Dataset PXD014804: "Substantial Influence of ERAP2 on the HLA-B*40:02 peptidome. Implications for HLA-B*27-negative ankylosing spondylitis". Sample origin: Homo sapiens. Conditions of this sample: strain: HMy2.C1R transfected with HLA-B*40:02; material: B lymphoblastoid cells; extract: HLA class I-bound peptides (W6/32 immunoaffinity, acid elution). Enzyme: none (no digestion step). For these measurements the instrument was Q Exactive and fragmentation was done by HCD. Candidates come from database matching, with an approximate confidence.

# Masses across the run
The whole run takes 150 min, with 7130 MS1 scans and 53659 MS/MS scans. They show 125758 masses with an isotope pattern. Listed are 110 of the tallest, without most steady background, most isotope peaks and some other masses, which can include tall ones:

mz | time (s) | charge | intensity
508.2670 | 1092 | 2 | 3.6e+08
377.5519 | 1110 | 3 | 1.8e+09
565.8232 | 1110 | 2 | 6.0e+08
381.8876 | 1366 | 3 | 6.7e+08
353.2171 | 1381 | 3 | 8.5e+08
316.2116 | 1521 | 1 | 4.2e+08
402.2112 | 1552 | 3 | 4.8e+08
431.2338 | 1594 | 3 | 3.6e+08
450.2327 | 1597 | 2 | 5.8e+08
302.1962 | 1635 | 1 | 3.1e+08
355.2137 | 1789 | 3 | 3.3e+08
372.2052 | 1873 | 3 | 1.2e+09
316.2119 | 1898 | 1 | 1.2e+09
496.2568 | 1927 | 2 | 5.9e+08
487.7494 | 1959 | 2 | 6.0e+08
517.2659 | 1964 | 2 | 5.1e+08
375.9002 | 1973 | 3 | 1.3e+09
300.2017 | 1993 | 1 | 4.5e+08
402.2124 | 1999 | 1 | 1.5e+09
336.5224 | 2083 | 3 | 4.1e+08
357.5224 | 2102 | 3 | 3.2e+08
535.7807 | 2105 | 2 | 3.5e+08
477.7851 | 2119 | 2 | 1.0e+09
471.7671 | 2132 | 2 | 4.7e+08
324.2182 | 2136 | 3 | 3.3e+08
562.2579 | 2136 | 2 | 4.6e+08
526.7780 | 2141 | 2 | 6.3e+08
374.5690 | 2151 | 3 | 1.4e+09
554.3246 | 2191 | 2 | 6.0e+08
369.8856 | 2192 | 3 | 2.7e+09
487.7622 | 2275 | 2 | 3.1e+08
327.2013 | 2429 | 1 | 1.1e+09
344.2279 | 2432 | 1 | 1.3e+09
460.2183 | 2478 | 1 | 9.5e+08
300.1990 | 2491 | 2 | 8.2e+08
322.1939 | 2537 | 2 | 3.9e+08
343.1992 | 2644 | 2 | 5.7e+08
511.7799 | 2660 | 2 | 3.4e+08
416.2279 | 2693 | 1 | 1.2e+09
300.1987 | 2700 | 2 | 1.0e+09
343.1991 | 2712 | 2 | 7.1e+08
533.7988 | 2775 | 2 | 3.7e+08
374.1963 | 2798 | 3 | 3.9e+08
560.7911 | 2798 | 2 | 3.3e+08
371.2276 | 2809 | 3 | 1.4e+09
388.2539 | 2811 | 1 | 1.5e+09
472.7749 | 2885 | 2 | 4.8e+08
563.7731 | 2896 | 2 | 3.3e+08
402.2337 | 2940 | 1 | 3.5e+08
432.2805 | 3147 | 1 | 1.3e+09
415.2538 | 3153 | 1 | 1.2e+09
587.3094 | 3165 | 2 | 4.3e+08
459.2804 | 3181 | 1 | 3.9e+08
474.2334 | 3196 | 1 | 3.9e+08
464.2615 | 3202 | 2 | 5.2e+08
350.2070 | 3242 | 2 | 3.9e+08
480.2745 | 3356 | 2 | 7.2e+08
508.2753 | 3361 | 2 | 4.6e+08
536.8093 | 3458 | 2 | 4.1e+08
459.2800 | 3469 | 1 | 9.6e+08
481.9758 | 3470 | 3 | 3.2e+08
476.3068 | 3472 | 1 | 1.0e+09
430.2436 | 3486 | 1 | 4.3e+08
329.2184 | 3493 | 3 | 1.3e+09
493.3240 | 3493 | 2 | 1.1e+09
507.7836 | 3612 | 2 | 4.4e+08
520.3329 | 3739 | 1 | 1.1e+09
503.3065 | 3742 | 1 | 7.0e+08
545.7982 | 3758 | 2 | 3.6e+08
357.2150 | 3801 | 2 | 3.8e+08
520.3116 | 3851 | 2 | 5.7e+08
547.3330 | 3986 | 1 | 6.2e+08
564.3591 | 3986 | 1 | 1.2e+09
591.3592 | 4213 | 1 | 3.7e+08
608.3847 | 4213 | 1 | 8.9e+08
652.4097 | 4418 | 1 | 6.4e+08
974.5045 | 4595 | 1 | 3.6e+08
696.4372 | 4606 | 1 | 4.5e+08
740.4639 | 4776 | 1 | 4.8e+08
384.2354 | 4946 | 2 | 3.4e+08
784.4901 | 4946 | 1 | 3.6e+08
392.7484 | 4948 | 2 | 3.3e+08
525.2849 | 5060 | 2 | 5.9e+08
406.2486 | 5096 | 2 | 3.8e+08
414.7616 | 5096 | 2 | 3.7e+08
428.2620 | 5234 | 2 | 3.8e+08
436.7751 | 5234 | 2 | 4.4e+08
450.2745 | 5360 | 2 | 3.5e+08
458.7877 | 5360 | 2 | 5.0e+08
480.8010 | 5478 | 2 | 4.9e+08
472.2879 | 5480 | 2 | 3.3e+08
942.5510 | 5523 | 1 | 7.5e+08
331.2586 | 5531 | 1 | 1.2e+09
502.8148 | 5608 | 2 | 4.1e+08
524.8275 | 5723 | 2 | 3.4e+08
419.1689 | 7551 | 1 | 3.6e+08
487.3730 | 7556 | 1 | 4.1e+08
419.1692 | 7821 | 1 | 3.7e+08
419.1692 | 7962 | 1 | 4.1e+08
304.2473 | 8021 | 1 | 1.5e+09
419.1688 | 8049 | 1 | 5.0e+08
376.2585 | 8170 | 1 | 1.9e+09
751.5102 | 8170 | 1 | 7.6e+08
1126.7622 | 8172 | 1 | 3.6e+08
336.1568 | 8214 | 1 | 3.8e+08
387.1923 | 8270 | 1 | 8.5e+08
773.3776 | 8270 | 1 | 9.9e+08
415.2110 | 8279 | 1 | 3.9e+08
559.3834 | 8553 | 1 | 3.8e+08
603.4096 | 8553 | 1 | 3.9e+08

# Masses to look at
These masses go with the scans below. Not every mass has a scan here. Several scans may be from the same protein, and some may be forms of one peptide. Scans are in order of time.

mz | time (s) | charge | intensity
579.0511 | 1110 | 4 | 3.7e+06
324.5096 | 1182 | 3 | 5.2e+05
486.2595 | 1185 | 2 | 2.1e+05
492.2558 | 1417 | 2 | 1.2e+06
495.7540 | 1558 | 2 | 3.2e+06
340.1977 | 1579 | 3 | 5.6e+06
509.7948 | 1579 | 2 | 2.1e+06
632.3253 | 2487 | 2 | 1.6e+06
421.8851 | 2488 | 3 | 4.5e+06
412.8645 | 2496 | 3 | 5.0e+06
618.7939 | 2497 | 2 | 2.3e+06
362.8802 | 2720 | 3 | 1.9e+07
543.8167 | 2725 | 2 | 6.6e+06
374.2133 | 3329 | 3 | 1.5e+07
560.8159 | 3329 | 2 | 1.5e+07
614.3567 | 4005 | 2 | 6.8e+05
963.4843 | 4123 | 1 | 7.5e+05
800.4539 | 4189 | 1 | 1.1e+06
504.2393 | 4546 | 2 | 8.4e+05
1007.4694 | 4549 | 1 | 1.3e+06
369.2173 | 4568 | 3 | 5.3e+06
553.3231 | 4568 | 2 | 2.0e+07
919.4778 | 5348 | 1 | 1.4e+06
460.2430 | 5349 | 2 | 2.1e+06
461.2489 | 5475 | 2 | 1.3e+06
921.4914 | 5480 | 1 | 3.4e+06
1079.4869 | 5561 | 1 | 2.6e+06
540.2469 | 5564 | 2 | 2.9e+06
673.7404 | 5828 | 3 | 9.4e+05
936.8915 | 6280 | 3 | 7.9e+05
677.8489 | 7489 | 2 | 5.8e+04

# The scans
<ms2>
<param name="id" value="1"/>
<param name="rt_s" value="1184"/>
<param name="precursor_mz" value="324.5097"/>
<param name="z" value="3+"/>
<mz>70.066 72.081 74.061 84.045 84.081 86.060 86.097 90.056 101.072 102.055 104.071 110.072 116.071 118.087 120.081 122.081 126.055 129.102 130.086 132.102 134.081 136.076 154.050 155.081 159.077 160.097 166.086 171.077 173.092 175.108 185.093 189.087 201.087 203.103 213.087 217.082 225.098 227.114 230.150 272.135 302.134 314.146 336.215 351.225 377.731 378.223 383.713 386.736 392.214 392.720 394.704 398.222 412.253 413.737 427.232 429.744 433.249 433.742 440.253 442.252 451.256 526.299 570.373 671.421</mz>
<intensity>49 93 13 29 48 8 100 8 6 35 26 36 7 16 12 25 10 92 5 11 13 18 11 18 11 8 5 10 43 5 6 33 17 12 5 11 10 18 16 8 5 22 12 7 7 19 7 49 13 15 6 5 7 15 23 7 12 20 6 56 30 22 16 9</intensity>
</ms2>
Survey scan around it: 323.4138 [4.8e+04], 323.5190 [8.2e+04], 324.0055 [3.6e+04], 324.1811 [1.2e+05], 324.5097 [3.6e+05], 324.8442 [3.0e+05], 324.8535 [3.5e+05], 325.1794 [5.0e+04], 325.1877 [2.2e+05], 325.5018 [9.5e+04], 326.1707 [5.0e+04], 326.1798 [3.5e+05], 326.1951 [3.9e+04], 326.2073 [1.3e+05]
Call: SETKVISHA
Confidence: 0.99
Alternatives: -
Protein: Probable E3 ubiquitin-protein ligase HECTD4 (HECTD4, Q9Y4D8)
Fragment annotation: y1 = 90.056; y2 = 227.114; y3 = 314.146; y4 = 427.232; y5 = 526.299; y7^2 = 378.223; b2 = 217.082; y8-H2O^2 = 433.742; a2 = 189.087; imm. V = 72.081; imm. T = 74.061; imm. E-H2O = 84.045; imm. K-NH3 = 84.081; imm. L/I = 86.097; imm. E = 102.055; imm. H = 110.072

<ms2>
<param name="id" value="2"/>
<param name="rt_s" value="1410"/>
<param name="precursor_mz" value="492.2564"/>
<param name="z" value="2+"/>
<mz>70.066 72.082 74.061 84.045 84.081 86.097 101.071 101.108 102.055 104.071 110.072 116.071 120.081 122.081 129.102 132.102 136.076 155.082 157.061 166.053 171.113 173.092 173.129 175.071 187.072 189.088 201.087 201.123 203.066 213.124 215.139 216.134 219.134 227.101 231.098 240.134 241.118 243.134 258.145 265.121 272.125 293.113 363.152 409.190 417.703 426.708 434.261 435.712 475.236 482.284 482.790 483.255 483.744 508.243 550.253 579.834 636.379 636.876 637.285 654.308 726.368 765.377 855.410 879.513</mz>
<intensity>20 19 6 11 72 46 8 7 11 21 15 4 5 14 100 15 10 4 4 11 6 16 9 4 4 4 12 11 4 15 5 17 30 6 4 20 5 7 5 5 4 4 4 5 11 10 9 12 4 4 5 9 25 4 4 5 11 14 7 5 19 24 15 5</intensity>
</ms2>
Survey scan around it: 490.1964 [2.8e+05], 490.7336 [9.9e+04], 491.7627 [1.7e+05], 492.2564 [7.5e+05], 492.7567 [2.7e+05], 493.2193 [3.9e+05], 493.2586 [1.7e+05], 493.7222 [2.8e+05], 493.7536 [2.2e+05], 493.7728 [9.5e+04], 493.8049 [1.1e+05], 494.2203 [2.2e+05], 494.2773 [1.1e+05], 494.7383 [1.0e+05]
Call: KEYESKSL
Confidence: 0.99
Alternatives: -
Protein: Nuclear pore complex protein Nup98-Nup96 (NUP98, P52948)
Fragment annotation: y1 = 132.102; y2 = 219.134; y4 = 434.261; y6 = 726.368; y7 = 855.410; b2 = 258.145; b4 = 550.253; b5 = 637.285; b6 = 765.377; b7^2 = 426.708; y2-H2O = 201.123; b2-H2O = 240.134; b2-NH3 = 241.118; b7-H2O^2 = 417.703; a1 = 101.108; prec-H2O^2 = 483.255; prec-NH3^2 = 483.744; internal YESK = 508.243; imm. E-H2O = 84.045; imm. K-NH3 = 84.081; imm. L/I = 86.097; imm. E = 102.055; imm. Y = 136.076

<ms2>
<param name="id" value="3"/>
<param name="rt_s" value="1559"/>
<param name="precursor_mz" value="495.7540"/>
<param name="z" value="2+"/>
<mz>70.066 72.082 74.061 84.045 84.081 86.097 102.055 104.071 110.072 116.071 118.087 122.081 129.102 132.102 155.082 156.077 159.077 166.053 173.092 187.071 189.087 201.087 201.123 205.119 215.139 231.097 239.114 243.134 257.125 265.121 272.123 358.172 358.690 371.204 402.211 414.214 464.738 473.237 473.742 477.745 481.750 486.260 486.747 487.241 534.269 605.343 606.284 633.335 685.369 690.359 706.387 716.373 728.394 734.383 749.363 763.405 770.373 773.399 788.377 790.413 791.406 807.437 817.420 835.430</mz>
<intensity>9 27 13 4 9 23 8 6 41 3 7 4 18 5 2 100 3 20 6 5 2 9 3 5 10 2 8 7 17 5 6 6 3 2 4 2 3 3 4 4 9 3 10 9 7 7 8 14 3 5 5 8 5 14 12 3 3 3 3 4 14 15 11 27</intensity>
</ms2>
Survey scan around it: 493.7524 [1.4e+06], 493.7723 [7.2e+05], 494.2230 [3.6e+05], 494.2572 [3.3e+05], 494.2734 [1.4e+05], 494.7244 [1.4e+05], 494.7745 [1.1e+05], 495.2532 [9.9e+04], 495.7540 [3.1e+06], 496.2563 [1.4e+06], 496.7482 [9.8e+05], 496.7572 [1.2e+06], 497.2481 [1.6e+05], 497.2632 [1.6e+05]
Call: RDVYVTTH
Confidence: 0.98
Alternatives: -
Protein: E3 ubiquitin-protein ligase RNF4 (RNF4, P78317)
Fragment annotation: y1 = 156.077; y2 = 257.125; y3 = 358.172; b3 = 371.204; b4 = 534.269; b5 = 633.335; b6 = 734.383; b7 = 835.430; y2-H2O = 239.114; b6-H2O = 716.373; b6-H2O^2 = 358.690; b7-H2O = 817.420; a5 = 605.343; a6 = 706.387; a7 = 807.437; prec-H2O^2 = 486.747; prec-NH3^2 = 487.241; internal VT = 201.123; imm. V = 72.082; imm. T = 74.061; imm. H = 110.072

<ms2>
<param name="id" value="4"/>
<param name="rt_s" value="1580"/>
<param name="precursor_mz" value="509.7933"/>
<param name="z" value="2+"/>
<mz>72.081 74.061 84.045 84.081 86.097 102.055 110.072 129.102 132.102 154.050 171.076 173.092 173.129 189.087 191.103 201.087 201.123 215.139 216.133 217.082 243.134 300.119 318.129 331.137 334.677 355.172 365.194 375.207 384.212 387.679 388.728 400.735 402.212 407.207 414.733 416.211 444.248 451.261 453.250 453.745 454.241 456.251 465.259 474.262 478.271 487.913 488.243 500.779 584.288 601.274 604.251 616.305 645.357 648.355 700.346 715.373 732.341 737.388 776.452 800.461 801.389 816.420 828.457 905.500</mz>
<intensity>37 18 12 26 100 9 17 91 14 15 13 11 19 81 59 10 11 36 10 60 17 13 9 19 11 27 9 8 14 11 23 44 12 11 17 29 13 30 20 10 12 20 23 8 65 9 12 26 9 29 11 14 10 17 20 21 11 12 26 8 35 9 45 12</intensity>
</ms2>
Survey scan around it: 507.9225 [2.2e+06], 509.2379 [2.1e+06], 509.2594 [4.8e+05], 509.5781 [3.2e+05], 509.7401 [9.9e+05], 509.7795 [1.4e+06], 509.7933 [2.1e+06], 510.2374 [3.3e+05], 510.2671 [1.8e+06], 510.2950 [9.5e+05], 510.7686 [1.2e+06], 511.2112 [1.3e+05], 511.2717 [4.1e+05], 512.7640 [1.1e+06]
Call: LEKETASKL
Confidence: 0.85
Alternatives: LEKSKETAL (0.10)
The fragments do not clearly separate these candidates.
Protein: Intersectin-2 (ITSN2, Q9NZM3)
Fragment annotation for the first candidate: y1 = 132.102; y6 = 648.355; y7 = 776.452; y7^2 = 388.728; y8 = 905.500; y8^2 = 453.250; b2 = 243.134; b8^2 = 444.248; y4-NH3^2 = 201.123; b5-NH3 = 584.288; a2 = 215.139; imm. T = 74.061; imm. E-H2O = 84.045; imm. K-NH3 = 84.081; imm. L/I = 86.097; imm. E = 102.055

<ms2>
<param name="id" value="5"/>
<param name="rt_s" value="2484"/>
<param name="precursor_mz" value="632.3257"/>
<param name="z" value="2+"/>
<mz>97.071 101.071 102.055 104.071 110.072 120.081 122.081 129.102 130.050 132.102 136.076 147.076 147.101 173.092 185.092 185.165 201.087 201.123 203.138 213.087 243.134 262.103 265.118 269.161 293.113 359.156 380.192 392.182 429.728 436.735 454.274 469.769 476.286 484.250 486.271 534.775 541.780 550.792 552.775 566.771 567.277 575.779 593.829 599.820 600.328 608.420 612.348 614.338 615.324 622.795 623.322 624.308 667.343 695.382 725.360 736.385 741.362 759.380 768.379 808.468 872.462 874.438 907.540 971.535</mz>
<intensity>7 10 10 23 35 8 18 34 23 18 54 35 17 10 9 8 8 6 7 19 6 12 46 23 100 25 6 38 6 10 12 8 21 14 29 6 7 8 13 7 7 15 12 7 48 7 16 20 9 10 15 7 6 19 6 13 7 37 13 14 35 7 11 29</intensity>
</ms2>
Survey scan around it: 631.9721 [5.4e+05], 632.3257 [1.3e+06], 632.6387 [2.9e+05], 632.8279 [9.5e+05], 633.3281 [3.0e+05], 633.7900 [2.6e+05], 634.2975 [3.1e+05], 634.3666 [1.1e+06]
Call: YEVIM[+15.9949]KSQHL
Confidence: 0.99
Alternatives: -
Protein: DNA-directed RNA polymerase I subunit RPA1 (POLR1A, O95602)
Fragment annotation: y1 = 132.102; y2 = 269.161; y4 = 484.250; y5 = 612.348; y6 = 759.380; y6^2 = 380.192; y7 = 872.462; y7^2 = 436.735; y8 = 971.535; y8^2 = 486.271; y9^2 = 550.792; b2 = 293.113; b3 = 392.182; b9^2 = 566.771; y6-CH4SO = 695.382; y6-H2O = 741.362; y7-CH4SO = 808.468; y8-CH4SO = 907.540; y8-CH4SO^2 = 454.274; y9-H2O^2 = 541.780; a2 = 265.118; prec-CH4SO^2 = 600.328; prec-H2O^2 = 623.322; imm. Q = 101.071; imm. E = 102.055; imm. H = 110.072; imm. Y = 136.076; b9^2 13C = 567.277

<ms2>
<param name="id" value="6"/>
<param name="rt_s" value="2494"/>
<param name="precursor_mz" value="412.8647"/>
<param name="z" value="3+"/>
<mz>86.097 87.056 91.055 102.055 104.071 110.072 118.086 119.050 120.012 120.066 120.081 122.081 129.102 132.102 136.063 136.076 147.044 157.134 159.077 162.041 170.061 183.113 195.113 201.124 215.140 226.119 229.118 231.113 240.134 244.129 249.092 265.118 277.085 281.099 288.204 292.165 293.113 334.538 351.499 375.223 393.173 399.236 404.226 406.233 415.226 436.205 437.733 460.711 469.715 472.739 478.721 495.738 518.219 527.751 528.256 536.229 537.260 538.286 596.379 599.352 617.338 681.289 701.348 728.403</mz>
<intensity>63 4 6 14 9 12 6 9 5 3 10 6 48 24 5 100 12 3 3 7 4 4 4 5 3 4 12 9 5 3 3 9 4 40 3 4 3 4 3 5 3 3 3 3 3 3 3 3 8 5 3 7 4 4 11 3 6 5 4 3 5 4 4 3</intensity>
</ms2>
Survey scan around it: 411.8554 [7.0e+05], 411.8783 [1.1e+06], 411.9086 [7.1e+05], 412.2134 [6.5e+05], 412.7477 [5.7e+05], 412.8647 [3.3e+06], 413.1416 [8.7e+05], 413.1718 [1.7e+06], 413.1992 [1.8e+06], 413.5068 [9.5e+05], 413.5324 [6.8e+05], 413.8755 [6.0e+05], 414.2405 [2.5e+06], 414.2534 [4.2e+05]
Call: YEDKYYKEV
Confidence: 0.99
Alternatives: -
Protein: Midasin (MDN1, Q9NU22)
Fragment annotation: y1 = 118.086; y3 = 375.223; y4 = 538.286; y5 = 701.348; y6^2 = 415.226; y7^2 = 472.739; y8^2 = 537.260; b2 = 293.113; b4 = 536.229; y2-H2O = 229.118; y8-H2O^2 = 528.256; b4-H2O = 518.219; b5-H2O = 681.289; a2 = 265.118; imm. E = 102.055; imm. Y = 136.076

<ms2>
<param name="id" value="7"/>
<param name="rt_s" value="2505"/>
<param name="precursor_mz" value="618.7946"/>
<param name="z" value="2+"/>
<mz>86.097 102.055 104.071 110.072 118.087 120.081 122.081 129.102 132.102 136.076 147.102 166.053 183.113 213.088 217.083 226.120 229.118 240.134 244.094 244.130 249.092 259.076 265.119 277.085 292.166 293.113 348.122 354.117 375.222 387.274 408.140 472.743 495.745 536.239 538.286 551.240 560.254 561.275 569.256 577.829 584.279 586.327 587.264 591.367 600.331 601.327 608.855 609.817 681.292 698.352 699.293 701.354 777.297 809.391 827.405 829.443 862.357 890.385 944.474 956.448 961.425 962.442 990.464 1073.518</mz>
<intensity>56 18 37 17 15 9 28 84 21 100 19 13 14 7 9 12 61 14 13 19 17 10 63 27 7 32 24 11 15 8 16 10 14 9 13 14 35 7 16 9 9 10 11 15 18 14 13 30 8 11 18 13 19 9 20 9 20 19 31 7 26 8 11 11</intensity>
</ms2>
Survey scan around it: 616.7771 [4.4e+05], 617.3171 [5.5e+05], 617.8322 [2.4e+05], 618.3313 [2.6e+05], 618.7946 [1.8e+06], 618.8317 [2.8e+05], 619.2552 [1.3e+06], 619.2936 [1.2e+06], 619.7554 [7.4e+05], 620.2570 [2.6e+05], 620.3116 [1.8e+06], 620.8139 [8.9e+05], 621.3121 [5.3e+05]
The same neutral mass as scan 6, at another charge and at about the same time. Recurring here: that scan's b2, b4, y1, y3, y4, y5 and y7^2.
Call: YEDKYYKEV
Confidence: 0.99
Alternatives: -
Protein: Midasin (MDN1, Q9NU22)
Fragment annotation: y1 = 118.087; y3 = 375.222; y4 = 538.286; y5 = 701.354; y6 = 829.443; y7 = 944.474; y7^2 = 472.743; y8 = 1073.518; b2 = 293.113; b3 = 408.140; b4 = 536.239; b5 = 699.293; b6 = 862.357; b7 = 990.464; b8^2 = 560.254; y2-H2O = 229.118; b5-H2O = 681.292; b8-H2O^2 = 551.240; a2 = 265.119; imm. E = 102.055; imm. Y = 136.076

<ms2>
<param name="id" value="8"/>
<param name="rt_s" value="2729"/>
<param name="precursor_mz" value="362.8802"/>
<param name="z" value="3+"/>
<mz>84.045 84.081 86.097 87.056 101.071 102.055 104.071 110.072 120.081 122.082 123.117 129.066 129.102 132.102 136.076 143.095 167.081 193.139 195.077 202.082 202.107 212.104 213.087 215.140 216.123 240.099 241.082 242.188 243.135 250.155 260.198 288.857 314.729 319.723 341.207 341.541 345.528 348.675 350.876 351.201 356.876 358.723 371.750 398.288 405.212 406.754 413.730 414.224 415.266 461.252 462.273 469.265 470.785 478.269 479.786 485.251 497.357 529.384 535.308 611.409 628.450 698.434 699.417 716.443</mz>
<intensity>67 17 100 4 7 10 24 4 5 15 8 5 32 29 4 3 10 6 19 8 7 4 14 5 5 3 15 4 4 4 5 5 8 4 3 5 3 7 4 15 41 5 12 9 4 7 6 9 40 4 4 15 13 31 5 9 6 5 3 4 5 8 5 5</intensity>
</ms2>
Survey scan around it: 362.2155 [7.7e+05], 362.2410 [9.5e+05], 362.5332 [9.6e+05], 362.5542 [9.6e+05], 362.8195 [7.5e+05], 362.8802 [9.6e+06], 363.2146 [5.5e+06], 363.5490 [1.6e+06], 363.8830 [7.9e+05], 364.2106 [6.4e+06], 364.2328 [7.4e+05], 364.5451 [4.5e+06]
Call: QESNVRLKL
Confidence: 0.99
Alternatives: -
Protein: Septin-11 (SEPTIN11, Q9NVA2) (or a close relative)
Fragment annotation: y1 = 132.102; y2 = 260.198; y4 = 529.384; y5 = 628.450; y5^2 = 314.729; y6^2 = 371.750; y7^2 = 415.266; y8^2 = 479.786; b7^2 = 414.224; b8^2 = 478.269; y2-H2O = 242.188; y7-NH3^2 = 406.754; y8-H2O^2 = 470.785; b2-H2O = 240.099; b2-NH3 = 241.082; b6-H2O^2 = 348.675; b8-H2O^2 = 469.265; a1 = 101.071; prec-H2O^3 = 356.876; internal SN = 202.082; internal RLK = 398.288; internal VRLK = 497.357; imm. E-H2O = 84.045; imm. K-NH3 = 84.081; imm. L/I = 86.097; imm. N = 87.056; imm. E = 102.055

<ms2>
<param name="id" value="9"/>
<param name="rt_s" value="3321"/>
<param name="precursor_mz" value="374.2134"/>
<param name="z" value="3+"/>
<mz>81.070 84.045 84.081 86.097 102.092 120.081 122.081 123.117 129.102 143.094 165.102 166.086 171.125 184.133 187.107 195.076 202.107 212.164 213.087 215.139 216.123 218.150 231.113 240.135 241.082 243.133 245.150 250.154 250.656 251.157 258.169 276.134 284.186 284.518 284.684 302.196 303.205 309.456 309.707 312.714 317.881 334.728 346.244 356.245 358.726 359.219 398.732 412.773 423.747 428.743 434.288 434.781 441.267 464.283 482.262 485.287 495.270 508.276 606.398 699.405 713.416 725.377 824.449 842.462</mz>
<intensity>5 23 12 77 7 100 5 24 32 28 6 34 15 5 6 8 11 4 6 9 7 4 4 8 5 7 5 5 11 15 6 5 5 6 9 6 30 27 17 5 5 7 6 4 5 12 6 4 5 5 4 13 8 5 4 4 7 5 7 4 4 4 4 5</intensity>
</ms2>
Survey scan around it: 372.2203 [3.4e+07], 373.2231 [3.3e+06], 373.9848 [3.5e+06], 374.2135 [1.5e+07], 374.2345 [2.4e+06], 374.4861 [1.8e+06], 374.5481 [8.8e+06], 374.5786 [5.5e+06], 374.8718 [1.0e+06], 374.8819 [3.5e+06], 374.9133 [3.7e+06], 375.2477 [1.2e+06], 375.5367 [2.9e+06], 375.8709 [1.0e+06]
Call: IEKEIKDVF
Confidence: 0.99
Alternatives: -
Protein: DNA-directed RNA polymerase I subunit RPA1 (POLR1A, O95602)
Fragment annotation: y1 = 166.086; y4 = 508.276; b2 = 243.133; b7^2 = 428.743; y8-H2O^2 = 495.270; b4-H2O = 482.262; a2 = 215.139; imm. E-H2O = 84.045; imm. K-NH3 = 84.081; imm. L/I = 86.097; imm. F = 120.081

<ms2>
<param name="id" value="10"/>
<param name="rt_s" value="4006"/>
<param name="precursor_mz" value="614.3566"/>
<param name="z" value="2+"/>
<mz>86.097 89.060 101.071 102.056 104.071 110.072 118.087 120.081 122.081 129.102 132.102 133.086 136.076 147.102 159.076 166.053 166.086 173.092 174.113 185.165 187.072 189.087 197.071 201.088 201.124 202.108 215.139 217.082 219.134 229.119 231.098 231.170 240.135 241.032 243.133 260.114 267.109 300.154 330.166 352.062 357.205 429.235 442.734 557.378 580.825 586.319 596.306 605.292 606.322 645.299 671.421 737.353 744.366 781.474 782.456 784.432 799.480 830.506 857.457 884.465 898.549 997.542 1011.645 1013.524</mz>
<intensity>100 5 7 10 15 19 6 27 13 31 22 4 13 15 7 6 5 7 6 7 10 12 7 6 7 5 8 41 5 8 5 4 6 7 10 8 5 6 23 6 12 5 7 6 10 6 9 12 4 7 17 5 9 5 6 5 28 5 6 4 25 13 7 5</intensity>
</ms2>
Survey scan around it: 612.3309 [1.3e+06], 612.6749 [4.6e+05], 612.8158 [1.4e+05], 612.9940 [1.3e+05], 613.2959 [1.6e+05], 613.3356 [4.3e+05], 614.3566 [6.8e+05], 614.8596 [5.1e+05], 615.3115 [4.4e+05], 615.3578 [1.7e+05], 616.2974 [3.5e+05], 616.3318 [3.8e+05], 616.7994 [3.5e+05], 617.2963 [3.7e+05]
Call: SEIVQNGRLIV
Confidence: 0.99
Alternatives: -
Protein: E3 ubiquitin-protein ligase RNF4 (RNF4, P78317)
Fragment annotation: y1 = 118.087; y2 = 231.170; y5 = 557.378; y6 = 671.421; y7 = 799.480; y8 = 898.549; b2 = 217.082; b3 = 330.166; b4 = 429.235; b8 = 884.465; b8^2 = 442.734; b9 = 997.542; y7-NH3 = 782.456; a2 = 189.087; internal EI-CO = 215.139; internal EI = 243.133; imm. L/I = 86.097; imm. Q = 101.071; imm. E = 102.056

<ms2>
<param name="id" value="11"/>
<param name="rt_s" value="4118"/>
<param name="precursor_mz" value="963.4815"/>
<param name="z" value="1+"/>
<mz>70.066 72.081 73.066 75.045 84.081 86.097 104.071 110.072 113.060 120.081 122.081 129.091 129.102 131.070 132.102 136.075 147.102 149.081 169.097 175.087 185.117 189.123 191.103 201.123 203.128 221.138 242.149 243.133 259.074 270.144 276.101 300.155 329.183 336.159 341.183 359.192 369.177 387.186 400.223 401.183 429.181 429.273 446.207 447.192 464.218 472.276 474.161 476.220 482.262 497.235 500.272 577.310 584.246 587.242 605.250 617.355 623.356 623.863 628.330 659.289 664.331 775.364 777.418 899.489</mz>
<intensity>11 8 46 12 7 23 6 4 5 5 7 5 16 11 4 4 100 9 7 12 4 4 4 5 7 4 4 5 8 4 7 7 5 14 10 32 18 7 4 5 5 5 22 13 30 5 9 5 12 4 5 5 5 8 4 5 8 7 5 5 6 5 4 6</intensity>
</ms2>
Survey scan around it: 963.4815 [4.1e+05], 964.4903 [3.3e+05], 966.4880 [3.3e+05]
Call: GEISIQM[+15.9949]GI
Confidence: 0.99
Alternatives: -
Protein: Transportin-1 (TNPO1, Q92973)
Fragment annotation: y1 = 132.102; y2 = 189.123; y3 = 336.159; y4 = 464.218; y6 = 664.331; y7 = 777.418; b3 = 300.155; b4 = 387.186; b5 = 500.272; b6 = 628.330; b7 = 775.364; y4-H2O = 446.207; y4-NH3 = 447.192; b4-H2O = 369.177; b5-H2O = 482.262; a4 = 359.192; a5 = 472.276; prec-CH4SO = 899.489; internal SIQ = 329.183; internal SIQM[+15.9949] = 476.220; imm. L/I = 86.097

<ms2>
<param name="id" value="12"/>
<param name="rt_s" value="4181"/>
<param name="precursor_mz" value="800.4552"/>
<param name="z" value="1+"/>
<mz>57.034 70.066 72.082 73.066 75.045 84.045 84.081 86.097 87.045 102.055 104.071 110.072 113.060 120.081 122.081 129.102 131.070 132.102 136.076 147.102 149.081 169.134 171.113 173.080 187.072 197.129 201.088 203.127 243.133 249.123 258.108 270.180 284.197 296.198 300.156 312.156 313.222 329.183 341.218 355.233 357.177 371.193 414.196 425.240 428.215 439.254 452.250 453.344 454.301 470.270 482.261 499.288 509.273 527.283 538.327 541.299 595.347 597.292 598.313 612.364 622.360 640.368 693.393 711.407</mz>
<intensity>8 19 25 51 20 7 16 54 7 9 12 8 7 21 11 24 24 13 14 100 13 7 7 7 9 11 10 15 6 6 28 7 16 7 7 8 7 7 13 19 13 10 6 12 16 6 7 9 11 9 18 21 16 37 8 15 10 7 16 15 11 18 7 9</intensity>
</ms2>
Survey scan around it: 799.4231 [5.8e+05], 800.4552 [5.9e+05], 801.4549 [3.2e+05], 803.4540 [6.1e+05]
Call: GEAVGLLAA
Confidence: 0.99
Alternatives: -
Protein: DNA-directed RNA polymerase I subunit RPA1 (POLR1A, O95602)
Fragment annotation: b2 = 187.072; b3 = 258.108; b4 = 357.177; b5 = 414.196; b6 = 527.283; b7 = 640.368; b8 = 711.407; b6-H2O = 509.273; b7-H2O = 622.360; b8-H2O = 693.393; a4 = 329.183; a6 = 499.288; internal VGL = 270.180; internal GLL = 284.197; internal EAV = 300.156; internal AVGL = 341.218; internal GLLA = 355.233; imm. V = 72.082; imm. E-H2O = 84.045; imm. L/I = 86.097; imm. E = 102.055

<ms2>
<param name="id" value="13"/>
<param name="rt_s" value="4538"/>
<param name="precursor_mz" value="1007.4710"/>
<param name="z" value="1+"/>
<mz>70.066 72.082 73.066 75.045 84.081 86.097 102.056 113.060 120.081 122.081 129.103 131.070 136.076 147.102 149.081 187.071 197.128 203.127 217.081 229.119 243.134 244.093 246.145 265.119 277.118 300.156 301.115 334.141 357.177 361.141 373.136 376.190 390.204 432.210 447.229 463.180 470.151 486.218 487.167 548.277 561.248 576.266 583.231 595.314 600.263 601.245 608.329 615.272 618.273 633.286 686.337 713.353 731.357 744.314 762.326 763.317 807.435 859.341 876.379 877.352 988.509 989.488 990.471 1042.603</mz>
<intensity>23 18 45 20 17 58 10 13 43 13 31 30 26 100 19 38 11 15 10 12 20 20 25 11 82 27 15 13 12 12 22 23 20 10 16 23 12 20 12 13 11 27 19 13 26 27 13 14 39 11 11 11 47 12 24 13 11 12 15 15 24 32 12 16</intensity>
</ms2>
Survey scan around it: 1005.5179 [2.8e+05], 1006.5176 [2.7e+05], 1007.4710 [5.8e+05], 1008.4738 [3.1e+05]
Call: FEIGEGENL
Confidence: 0.99
Alternatives: -
Protein: Peptidyl-prolyl cis-trans isomerase FKBP4 (FKBP4, Q02790)
Fragment annotation: y2 = 246.145; y4 = 432.210; y5 = 561.248; y6 = 618.273; y7 = 731.357; b2 = 277.118; b3 = 390.204; b4 = 447.229; b5 = 576.266; b6 = 633.286; b7 = 762.326; b8 = 876.379; y3-H2O = 357.177; y6-H2O = 600.263; y6-NH3 = 601.245; y7-H2O = 713.353; b6-H2O = 615.272; b7-H2O = 744.314; b8-NH3 = 859.341; internal GEG = 244.093; internal EIG = 300.156; internal GEN = 301.115; internal GEGE = 373.136; imm. L/I = 86.097; imm. E = 102.056; imm. F = 120.081

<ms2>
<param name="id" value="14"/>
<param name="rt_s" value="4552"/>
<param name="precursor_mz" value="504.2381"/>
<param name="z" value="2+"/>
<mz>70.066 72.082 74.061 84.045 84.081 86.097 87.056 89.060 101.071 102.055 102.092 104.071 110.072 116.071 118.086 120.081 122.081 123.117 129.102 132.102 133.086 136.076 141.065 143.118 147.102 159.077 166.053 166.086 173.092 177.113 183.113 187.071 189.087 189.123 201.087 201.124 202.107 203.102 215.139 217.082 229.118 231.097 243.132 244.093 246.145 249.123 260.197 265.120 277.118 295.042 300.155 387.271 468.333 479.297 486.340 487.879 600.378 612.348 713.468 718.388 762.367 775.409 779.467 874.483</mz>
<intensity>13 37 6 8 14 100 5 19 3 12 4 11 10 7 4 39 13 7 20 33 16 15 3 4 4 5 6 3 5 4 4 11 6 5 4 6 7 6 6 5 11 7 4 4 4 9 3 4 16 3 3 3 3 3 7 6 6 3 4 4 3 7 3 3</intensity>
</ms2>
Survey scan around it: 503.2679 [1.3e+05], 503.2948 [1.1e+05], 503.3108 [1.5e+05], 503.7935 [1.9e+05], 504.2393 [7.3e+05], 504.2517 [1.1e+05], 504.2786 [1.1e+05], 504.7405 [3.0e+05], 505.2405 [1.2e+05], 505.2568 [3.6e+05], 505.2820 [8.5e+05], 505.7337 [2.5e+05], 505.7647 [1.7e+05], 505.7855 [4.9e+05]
Call: FEIGEGENL
Confidence: 0.85
Alternatives: -
Protein: Peptidyl-prolyl cis-trans isomerase FKBP4 (FKBP4, Q02790)
Fragment annotation: y1 = 132.102; y2 = 246.145; b2 = 277.118; y2-NH3 = 229.118; a2 = 249.123; internal GEG = 244.093; internal EIG = 300.155; imm. E-H2O = 84.045; imm. L/I = 86.097; imm. N = 87.056; imm. E = 102.055; imm. F = 120.081

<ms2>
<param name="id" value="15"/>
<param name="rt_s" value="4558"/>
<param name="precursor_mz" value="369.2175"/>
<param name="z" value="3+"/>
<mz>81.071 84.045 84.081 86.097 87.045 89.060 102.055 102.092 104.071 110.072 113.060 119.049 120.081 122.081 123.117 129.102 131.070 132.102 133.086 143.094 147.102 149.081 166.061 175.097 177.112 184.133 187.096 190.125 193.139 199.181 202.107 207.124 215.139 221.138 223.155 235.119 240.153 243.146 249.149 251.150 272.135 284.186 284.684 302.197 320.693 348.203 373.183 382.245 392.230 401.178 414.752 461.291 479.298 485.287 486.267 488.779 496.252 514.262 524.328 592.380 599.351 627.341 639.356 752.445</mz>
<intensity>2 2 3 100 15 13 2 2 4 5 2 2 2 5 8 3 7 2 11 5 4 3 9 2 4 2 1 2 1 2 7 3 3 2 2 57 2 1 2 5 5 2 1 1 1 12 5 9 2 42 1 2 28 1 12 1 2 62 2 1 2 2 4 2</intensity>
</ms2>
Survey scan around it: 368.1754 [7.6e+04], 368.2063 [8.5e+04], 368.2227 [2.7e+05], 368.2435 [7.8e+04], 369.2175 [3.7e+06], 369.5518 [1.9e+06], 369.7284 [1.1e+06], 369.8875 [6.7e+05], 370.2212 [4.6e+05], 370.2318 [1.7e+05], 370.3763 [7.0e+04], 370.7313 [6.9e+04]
Call: RDELLPHIL
Confidence: 0.99
Alternatives: -
Protein: Transportin-1 (TNPO1, Q92973)
Fragment annotation: y1 = 132.102; y3 = 382.245; y4 = 479.298; y4^2 = 240.153; y5 = 592.380; b2 = 272.135; b3 = 401.178; b4 = 514.262; b5 = 627.341; y4-H2O = 461.291; b4-H2O = 496.252; a3 = 373.183; a4 = 486.267; a5 = 599.351; internal PH-CO = 207.124; internal HI-CO = 223.155; internal PH = 235.119; internal HI = 251.150; internal LPH = 348.203; imm. E-H2O = 84.045; imm. L/I = 86.097; imm. E = 102.055; imm. H = 110.072

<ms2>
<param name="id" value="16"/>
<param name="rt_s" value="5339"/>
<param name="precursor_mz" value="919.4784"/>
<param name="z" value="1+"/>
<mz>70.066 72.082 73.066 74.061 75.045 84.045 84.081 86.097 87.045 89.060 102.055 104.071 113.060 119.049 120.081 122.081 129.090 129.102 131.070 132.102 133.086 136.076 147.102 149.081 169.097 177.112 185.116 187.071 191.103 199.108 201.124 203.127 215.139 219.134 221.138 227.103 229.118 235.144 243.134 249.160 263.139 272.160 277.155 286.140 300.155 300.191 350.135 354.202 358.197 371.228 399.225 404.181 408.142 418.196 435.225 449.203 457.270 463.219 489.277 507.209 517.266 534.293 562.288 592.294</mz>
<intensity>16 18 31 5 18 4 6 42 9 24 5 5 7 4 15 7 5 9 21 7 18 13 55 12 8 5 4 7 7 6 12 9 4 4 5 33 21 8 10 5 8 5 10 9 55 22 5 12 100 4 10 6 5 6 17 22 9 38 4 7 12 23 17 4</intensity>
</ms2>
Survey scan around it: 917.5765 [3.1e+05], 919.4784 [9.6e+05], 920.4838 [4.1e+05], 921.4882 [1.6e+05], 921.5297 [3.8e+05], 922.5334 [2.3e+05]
Call: GEIYVPEL
Confidence: 0.99
Alternatives: -
Protein: Midasin (MDN1, Q9NU22)
Fragment annotation: y1 = 132.102; y3 = 358.197; y4 = 457.270; b2 = 187.071; b3 = 300.155; b4 = 463.219; b5 = 562.288; y2-H2O = 243.134; a3 = 272.160; a4 = 435.225; a5 = 534.293; imm. P = 70.066; imm. V = 72.082; imm. E-H2O = 84.045; imm. L/I = 86.097; imm. E = 102.055; imm. Y = 136.076

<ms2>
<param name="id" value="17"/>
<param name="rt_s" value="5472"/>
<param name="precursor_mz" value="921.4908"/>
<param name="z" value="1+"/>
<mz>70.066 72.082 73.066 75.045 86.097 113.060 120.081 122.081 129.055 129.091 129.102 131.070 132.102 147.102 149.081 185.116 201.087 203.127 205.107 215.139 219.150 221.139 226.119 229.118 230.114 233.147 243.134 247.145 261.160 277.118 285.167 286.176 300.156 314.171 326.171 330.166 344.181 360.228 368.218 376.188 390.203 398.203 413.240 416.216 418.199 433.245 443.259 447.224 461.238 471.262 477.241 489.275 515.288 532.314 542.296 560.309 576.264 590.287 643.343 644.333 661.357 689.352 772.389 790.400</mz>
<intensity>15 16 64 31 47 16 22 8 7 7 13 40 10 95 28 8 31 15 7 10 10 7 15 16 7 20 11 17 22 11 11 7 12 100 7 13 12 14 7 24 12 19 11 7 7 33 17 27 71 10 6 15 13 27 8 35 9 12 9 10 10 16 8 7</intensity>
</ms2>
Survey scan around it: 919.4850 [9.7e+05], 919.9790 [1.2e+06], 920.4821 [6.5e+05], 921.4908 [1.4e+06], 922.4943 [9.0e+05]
Call: AELFVETI
Confidence: 0.98
Alternatives: -
Protein: DNA polymerase epsilon subunit 4 (POLE4, Q9NR33)
Fragment annotation: y1 = 132.102; y2 = 233.147; b2 = 201.087; b3 = 314.171; b4 = 461.238; b5 = 560.309; b6 = 689.352; b7 = 790.400; y2-H2O = 215.139; y3-H2O = 344.181; b5-H2O = 542.296; b7-H2O = 772.389; a3 = 286.176; a4 = 433.245; a5 = 532.314; a6 = 661.357; internal VET = 330.166; internal LFV = 360.228; internal FVE = 376.188; internal ELF = 390.203; internal ELFV = 489.275; imm. V = 72.082; imm. L/I = 86.097; imm. F = 120.081

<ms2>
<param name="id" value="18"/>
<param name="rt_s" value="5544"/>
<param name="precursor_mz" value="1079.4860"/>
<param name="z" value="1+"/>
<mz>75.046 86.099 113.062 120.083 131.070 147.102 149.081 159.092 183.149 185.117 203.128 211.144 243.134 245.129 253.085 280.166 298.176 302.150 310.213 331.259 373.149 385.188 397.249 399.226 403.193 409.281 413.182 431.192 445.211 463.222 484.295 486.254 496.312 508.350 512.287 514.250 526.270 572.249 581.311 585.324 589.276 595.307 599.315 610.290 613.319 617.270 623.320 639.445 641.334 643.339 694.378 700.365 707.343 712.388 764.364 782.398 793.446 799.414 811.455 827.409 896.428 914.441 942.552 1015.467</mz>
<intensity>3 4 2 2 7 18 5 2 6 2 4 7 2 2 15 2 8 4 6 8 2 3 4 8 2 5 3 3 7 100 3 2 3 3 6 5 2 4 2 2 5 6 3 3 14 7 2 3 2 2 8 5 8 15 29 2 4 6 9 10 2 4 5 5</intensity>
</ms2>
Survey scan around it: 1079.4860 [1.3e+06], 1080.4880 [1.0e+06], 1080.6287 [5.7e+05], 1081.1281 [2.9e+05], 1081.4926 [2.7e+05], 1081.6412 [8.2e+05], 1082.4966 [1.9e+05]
Call: WEGPFPLSM[+15.9949]
Confidence: 0.99
Alternatives: -
Protein: Protein THEMIS2 (THEMIS2, Q5TEJ8)
Fragment annotation: y2 = 253.085; y4 = 463.222; y5 = 610.290; y6 = 707.343; y7 = 764.364; b3 = 373.149; b5 = 617.270; b7 = 827.409; b8 = 914.441; y4-CH4SO = 399.226; y4-H2O = 445.211; y7-CH4SO = 700.365; b8-H2O = 896.428; a5 = 589.276; a7 = 799.414; internal PL-CO = 183.149; internal PL = 211.144; internal PF = 245.129; internal PLS-H2O = 280.166; internal PLS = 298.176; internal GPF = 302.150; internal EGPF = 431.192; imm. L/I = 86.099; imm. F = 120.083; imm. W = 159.092

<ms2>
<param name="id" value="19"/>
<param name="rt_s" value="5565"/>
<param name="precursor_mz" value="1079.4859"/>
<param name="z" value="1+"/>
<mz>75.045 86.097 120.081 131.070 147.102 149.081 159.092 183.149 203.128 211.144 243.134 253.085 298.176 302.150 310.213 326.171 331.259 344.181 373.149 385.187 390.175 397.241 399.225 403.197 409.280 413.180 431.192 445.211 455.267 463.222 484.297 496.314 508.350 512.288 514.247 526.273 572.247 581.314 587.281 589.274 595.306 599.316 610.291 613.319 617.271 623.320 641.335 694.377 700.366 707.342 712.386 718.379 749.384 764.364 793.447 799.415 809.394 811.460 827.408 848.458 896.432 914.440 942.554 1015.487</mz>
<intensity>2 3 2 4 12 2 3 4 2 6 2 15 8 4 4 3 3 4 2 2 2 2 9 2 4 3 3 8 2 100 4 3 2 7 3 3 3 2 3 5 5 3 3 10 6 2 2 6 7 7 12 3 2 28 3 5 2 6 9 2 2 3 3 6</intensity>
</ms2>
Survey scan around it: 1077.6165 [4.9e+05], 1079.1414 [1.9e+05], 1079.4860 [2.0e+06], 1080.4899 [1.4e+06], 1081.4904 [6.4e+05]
The same precursor as scan 18 and at about the same time. The peaks in common include that scan's b5, b7, b8, y2, y4, y5, y6 and y7.
Call: WEGPFPLSM[+15.9949]
Confidence: 0.99
Alternatives: -
Protein: Protein THEMIS2 (THEMIS2, Q5TEJ8)
Fragment annotation: y2 = 253.085; y4 = 463.222; y5 = 610.291; y6 = 707.342; y7 = 764.364; b3 = 373.149; b5 = 617.271; b7 = 827.408; b8 = 914.440; y4-CH4SO = 399.225; y4-H2O = 445.211; y7-CH4SO = 700.366; b7-H2O = 809.394; b8-H2O = 896.432; a5 = 589.274; a7 = 799.415; prec-CH4SO = 1015.487; internal PL-CO = 183.149; internal PL = 211.144; internal PLS = 298.176; internal GPF = 302.150; internal EGPF = 431.192; internal PFPL = 455.267; imm. L/I = 86.097; imm. F = 120.081; imm. W = 159.092

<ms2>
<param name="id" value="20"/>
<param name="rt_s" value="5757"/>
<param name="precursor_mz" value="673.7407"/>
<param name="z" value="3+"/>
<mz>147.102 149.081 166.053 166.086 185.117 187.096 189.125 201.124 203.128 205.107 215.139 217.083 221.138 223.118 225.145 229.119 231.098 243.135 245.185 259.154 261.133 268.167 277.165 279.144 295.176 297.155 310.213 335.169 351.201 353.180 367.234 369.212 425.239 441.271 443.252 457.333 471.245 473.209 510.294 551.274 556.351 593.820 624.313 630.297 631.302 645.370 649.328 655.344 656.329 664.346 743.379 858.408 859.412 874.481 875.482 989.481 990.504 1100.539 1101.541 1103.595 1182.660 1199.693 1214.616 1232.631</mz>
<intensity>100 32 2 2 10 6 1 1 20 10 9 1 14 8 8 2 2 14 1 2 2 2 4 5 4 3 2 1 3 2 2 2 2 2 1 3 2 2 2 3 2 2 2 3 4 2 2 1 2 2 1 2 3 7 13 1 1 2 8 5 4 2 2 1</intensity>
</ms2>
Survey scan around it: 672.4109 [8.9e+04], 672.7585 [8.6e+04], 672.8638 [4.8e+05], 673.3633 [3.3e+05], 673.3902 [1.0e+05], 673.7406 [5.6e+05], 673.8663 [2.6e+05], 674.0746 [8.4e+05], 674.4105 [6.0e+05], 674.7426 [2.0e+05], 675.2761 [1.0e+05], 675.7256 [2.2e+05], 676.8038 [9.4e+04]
Call: unassigned

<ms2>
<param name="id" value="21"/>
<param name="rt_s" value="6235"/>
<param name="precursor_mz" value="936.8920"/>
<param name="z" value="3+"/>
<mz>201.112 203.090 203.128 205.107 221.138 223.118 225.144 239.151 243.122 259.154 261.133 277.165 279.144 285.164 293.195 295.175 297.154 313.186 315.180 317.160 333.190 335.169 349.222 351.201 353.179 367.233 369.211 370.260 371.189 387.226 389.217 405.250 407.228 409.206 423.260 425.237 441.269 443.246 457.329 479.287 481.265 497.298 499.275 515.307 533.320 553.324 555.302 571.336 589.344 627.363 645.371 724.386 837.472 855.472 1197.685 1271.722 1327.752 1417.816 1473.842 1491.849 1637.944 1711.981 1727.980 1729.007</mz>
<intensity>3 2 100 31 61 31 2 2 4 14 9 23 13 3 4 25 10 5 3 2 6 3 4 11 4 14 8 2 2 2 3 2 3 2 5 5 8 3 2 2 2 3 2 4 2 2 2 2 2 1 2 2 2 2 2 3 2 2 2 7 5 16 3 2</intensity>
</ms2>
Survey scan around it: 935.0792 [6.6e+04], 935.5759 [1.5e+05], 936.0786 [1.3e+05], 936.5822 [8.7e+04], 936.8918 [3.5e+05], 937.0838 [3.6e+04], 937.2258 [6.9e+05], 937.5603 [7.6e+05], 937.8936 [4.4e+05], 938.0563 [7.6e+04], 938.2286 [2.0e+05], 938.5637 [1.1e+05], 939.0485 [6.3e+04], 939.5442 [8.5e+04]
Call: not identified

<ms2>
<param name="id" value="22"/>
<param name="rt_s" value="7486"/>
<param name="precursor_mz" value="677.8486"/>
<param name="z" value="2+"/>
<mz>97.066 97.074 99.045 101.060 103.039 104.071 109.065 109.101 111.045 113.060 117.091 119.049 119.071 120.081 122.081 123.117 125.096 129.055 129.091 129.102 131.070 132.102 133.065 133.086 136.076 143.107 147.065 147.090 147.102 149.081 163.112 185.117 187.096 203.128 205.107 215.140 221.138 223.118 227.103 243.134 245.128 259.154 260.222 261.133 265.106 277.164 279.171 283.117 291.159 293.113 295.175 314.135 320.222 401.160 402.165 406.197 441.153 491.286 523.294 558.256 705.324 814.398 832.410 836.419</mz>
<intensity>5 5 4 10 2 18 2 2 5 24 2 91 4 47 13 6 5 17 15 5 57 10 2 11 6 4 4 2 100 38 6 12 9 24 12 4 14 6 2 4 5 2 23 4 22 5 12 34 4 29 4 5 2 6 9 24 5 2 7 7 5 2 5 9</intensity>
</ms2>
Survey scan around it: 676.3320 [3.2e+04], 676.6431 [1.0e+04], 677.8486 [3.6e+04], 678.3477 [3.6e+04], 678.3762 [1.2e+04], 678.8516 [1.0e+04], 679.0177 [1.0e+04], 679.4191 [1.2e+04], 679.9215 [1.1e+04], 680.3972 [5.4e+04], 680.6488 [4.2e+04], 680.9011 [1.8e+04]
Call: YELLPESPFFL
Confidence: 0.99
Alternatives: -
Protein: Coronin-7 (CORO7, P57737)
Fragment annotation: y1 = 132.102; y2 = 279.171; y4 = 523.294; y7 = 836.419; b2 = 293.113; b3 = 406.197; b7 = 832.410; b7-H2O = 814.398; imm. F = 120.081; imm. Y = 136.076

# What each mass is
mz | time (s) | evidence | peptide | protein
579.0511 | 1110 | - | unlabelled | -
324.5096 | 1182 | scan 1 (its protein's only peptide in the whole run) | SETKVISHA | HECTD4 (rests on one peptide)
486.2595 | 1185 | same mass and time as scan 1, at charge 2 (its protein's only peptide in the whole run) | SETKVISHA | HECTD4 (rests on one peptide)
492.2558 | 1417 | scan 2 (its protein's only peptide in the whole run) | KEYESKSL | NUP98 (rests on one peptide)
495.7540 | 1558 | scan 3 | RDVYVTTH | RNF4
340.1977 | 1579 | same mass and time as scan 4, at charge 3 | LEKETASKL | ITSN2
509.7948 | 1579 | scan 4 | LEKETASKL | ITSN2
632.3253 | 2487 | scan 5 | YEVIM[+15.9949]KSQHL | POLR1A
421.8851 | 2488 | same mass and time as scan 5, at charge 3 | YEVIM[+15.9949]KSQHL | POLR1A
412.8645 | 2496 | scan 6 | YEDKYYKEV | MDN1
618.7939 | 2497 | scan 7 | YEDKYYKEV | MDN1
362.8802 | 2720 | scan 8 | QESNVRLKL | SEPTIN11 (or a close relative)
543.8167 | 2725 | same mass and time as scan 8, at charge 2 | QESNVRLKL | SEPTIN11 (or a close relative)
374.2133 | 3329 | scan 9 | IEKEIKDVF | POLR1A
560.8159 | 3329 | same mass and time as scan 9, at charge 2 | IEKEIKDVF | POLR1A
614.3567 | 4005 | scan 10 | SEIVQNGRLIV | RNF4
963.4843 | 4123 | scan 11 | GEISIQM[+15.9949]GI | TNPO1
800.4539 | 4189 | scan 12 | GEAVGLLAA | POLR1A
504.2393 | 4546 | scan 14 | FEIGEGENL | FKBP4
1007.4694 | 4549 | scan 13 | FEIGEGENL | FKBP4
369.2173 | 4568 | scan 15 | RDELLPHIL | TNPO1
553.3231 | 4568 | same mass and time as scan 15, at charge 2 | RDELLPHIL | TNPO1
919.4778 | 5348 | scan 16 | GEIYVPEL | MDN1
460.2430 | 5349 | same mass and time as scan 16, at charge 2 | GEIYVPEL | MDN1
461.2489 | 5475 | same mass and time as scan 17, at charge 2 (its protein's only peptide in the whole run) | AELFVETI | POLE4 (rests on one peptide)
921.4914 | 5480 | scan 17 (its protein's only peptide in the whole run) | AELFVETI | POLE4 (rests on one peptide)
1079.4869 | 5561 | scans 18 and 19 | WEGPFPLSM[+15.9949] | THEMIS2
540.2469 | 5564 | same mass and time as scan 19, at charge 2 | WEGPFPLSM[+15.9949] | THEMIS2
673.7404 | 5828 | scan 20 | unlabelled | -
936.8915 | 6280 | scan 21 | unlabelled | -
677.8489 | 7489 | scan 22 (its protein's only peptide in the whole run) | YELLPESPFFL | CORO7 (rests on one peptide)

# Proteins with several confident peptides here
- Scans 3 and 10: 2 peptides of E3 ubiquitin-protein ligase RNF4 (RNF4, P78317). These scans cover residues 104-111 and 140-150 of its 190 residues.
- Scans 5, 9 and 12: 3 peptides of DNA-directed RNA polymerase I subunit RPA1 (POLR1A, O95602). These scans cover residues 1044-1053, 1208-1216 and 1621-1629 of its 1720 residues.
- Scans 6, 7 and 16: 2 peptides of Midasin (MDN1, Q9NU22). These scans cover residues 1844-1851 and 2766-2774 of its 5596 residues.
- Scans 11 and 15: 2 peptides of Transportin-1 (TNPO1, Q92973). These scans cover residues 399-407 and 741-749 of its 898 residues.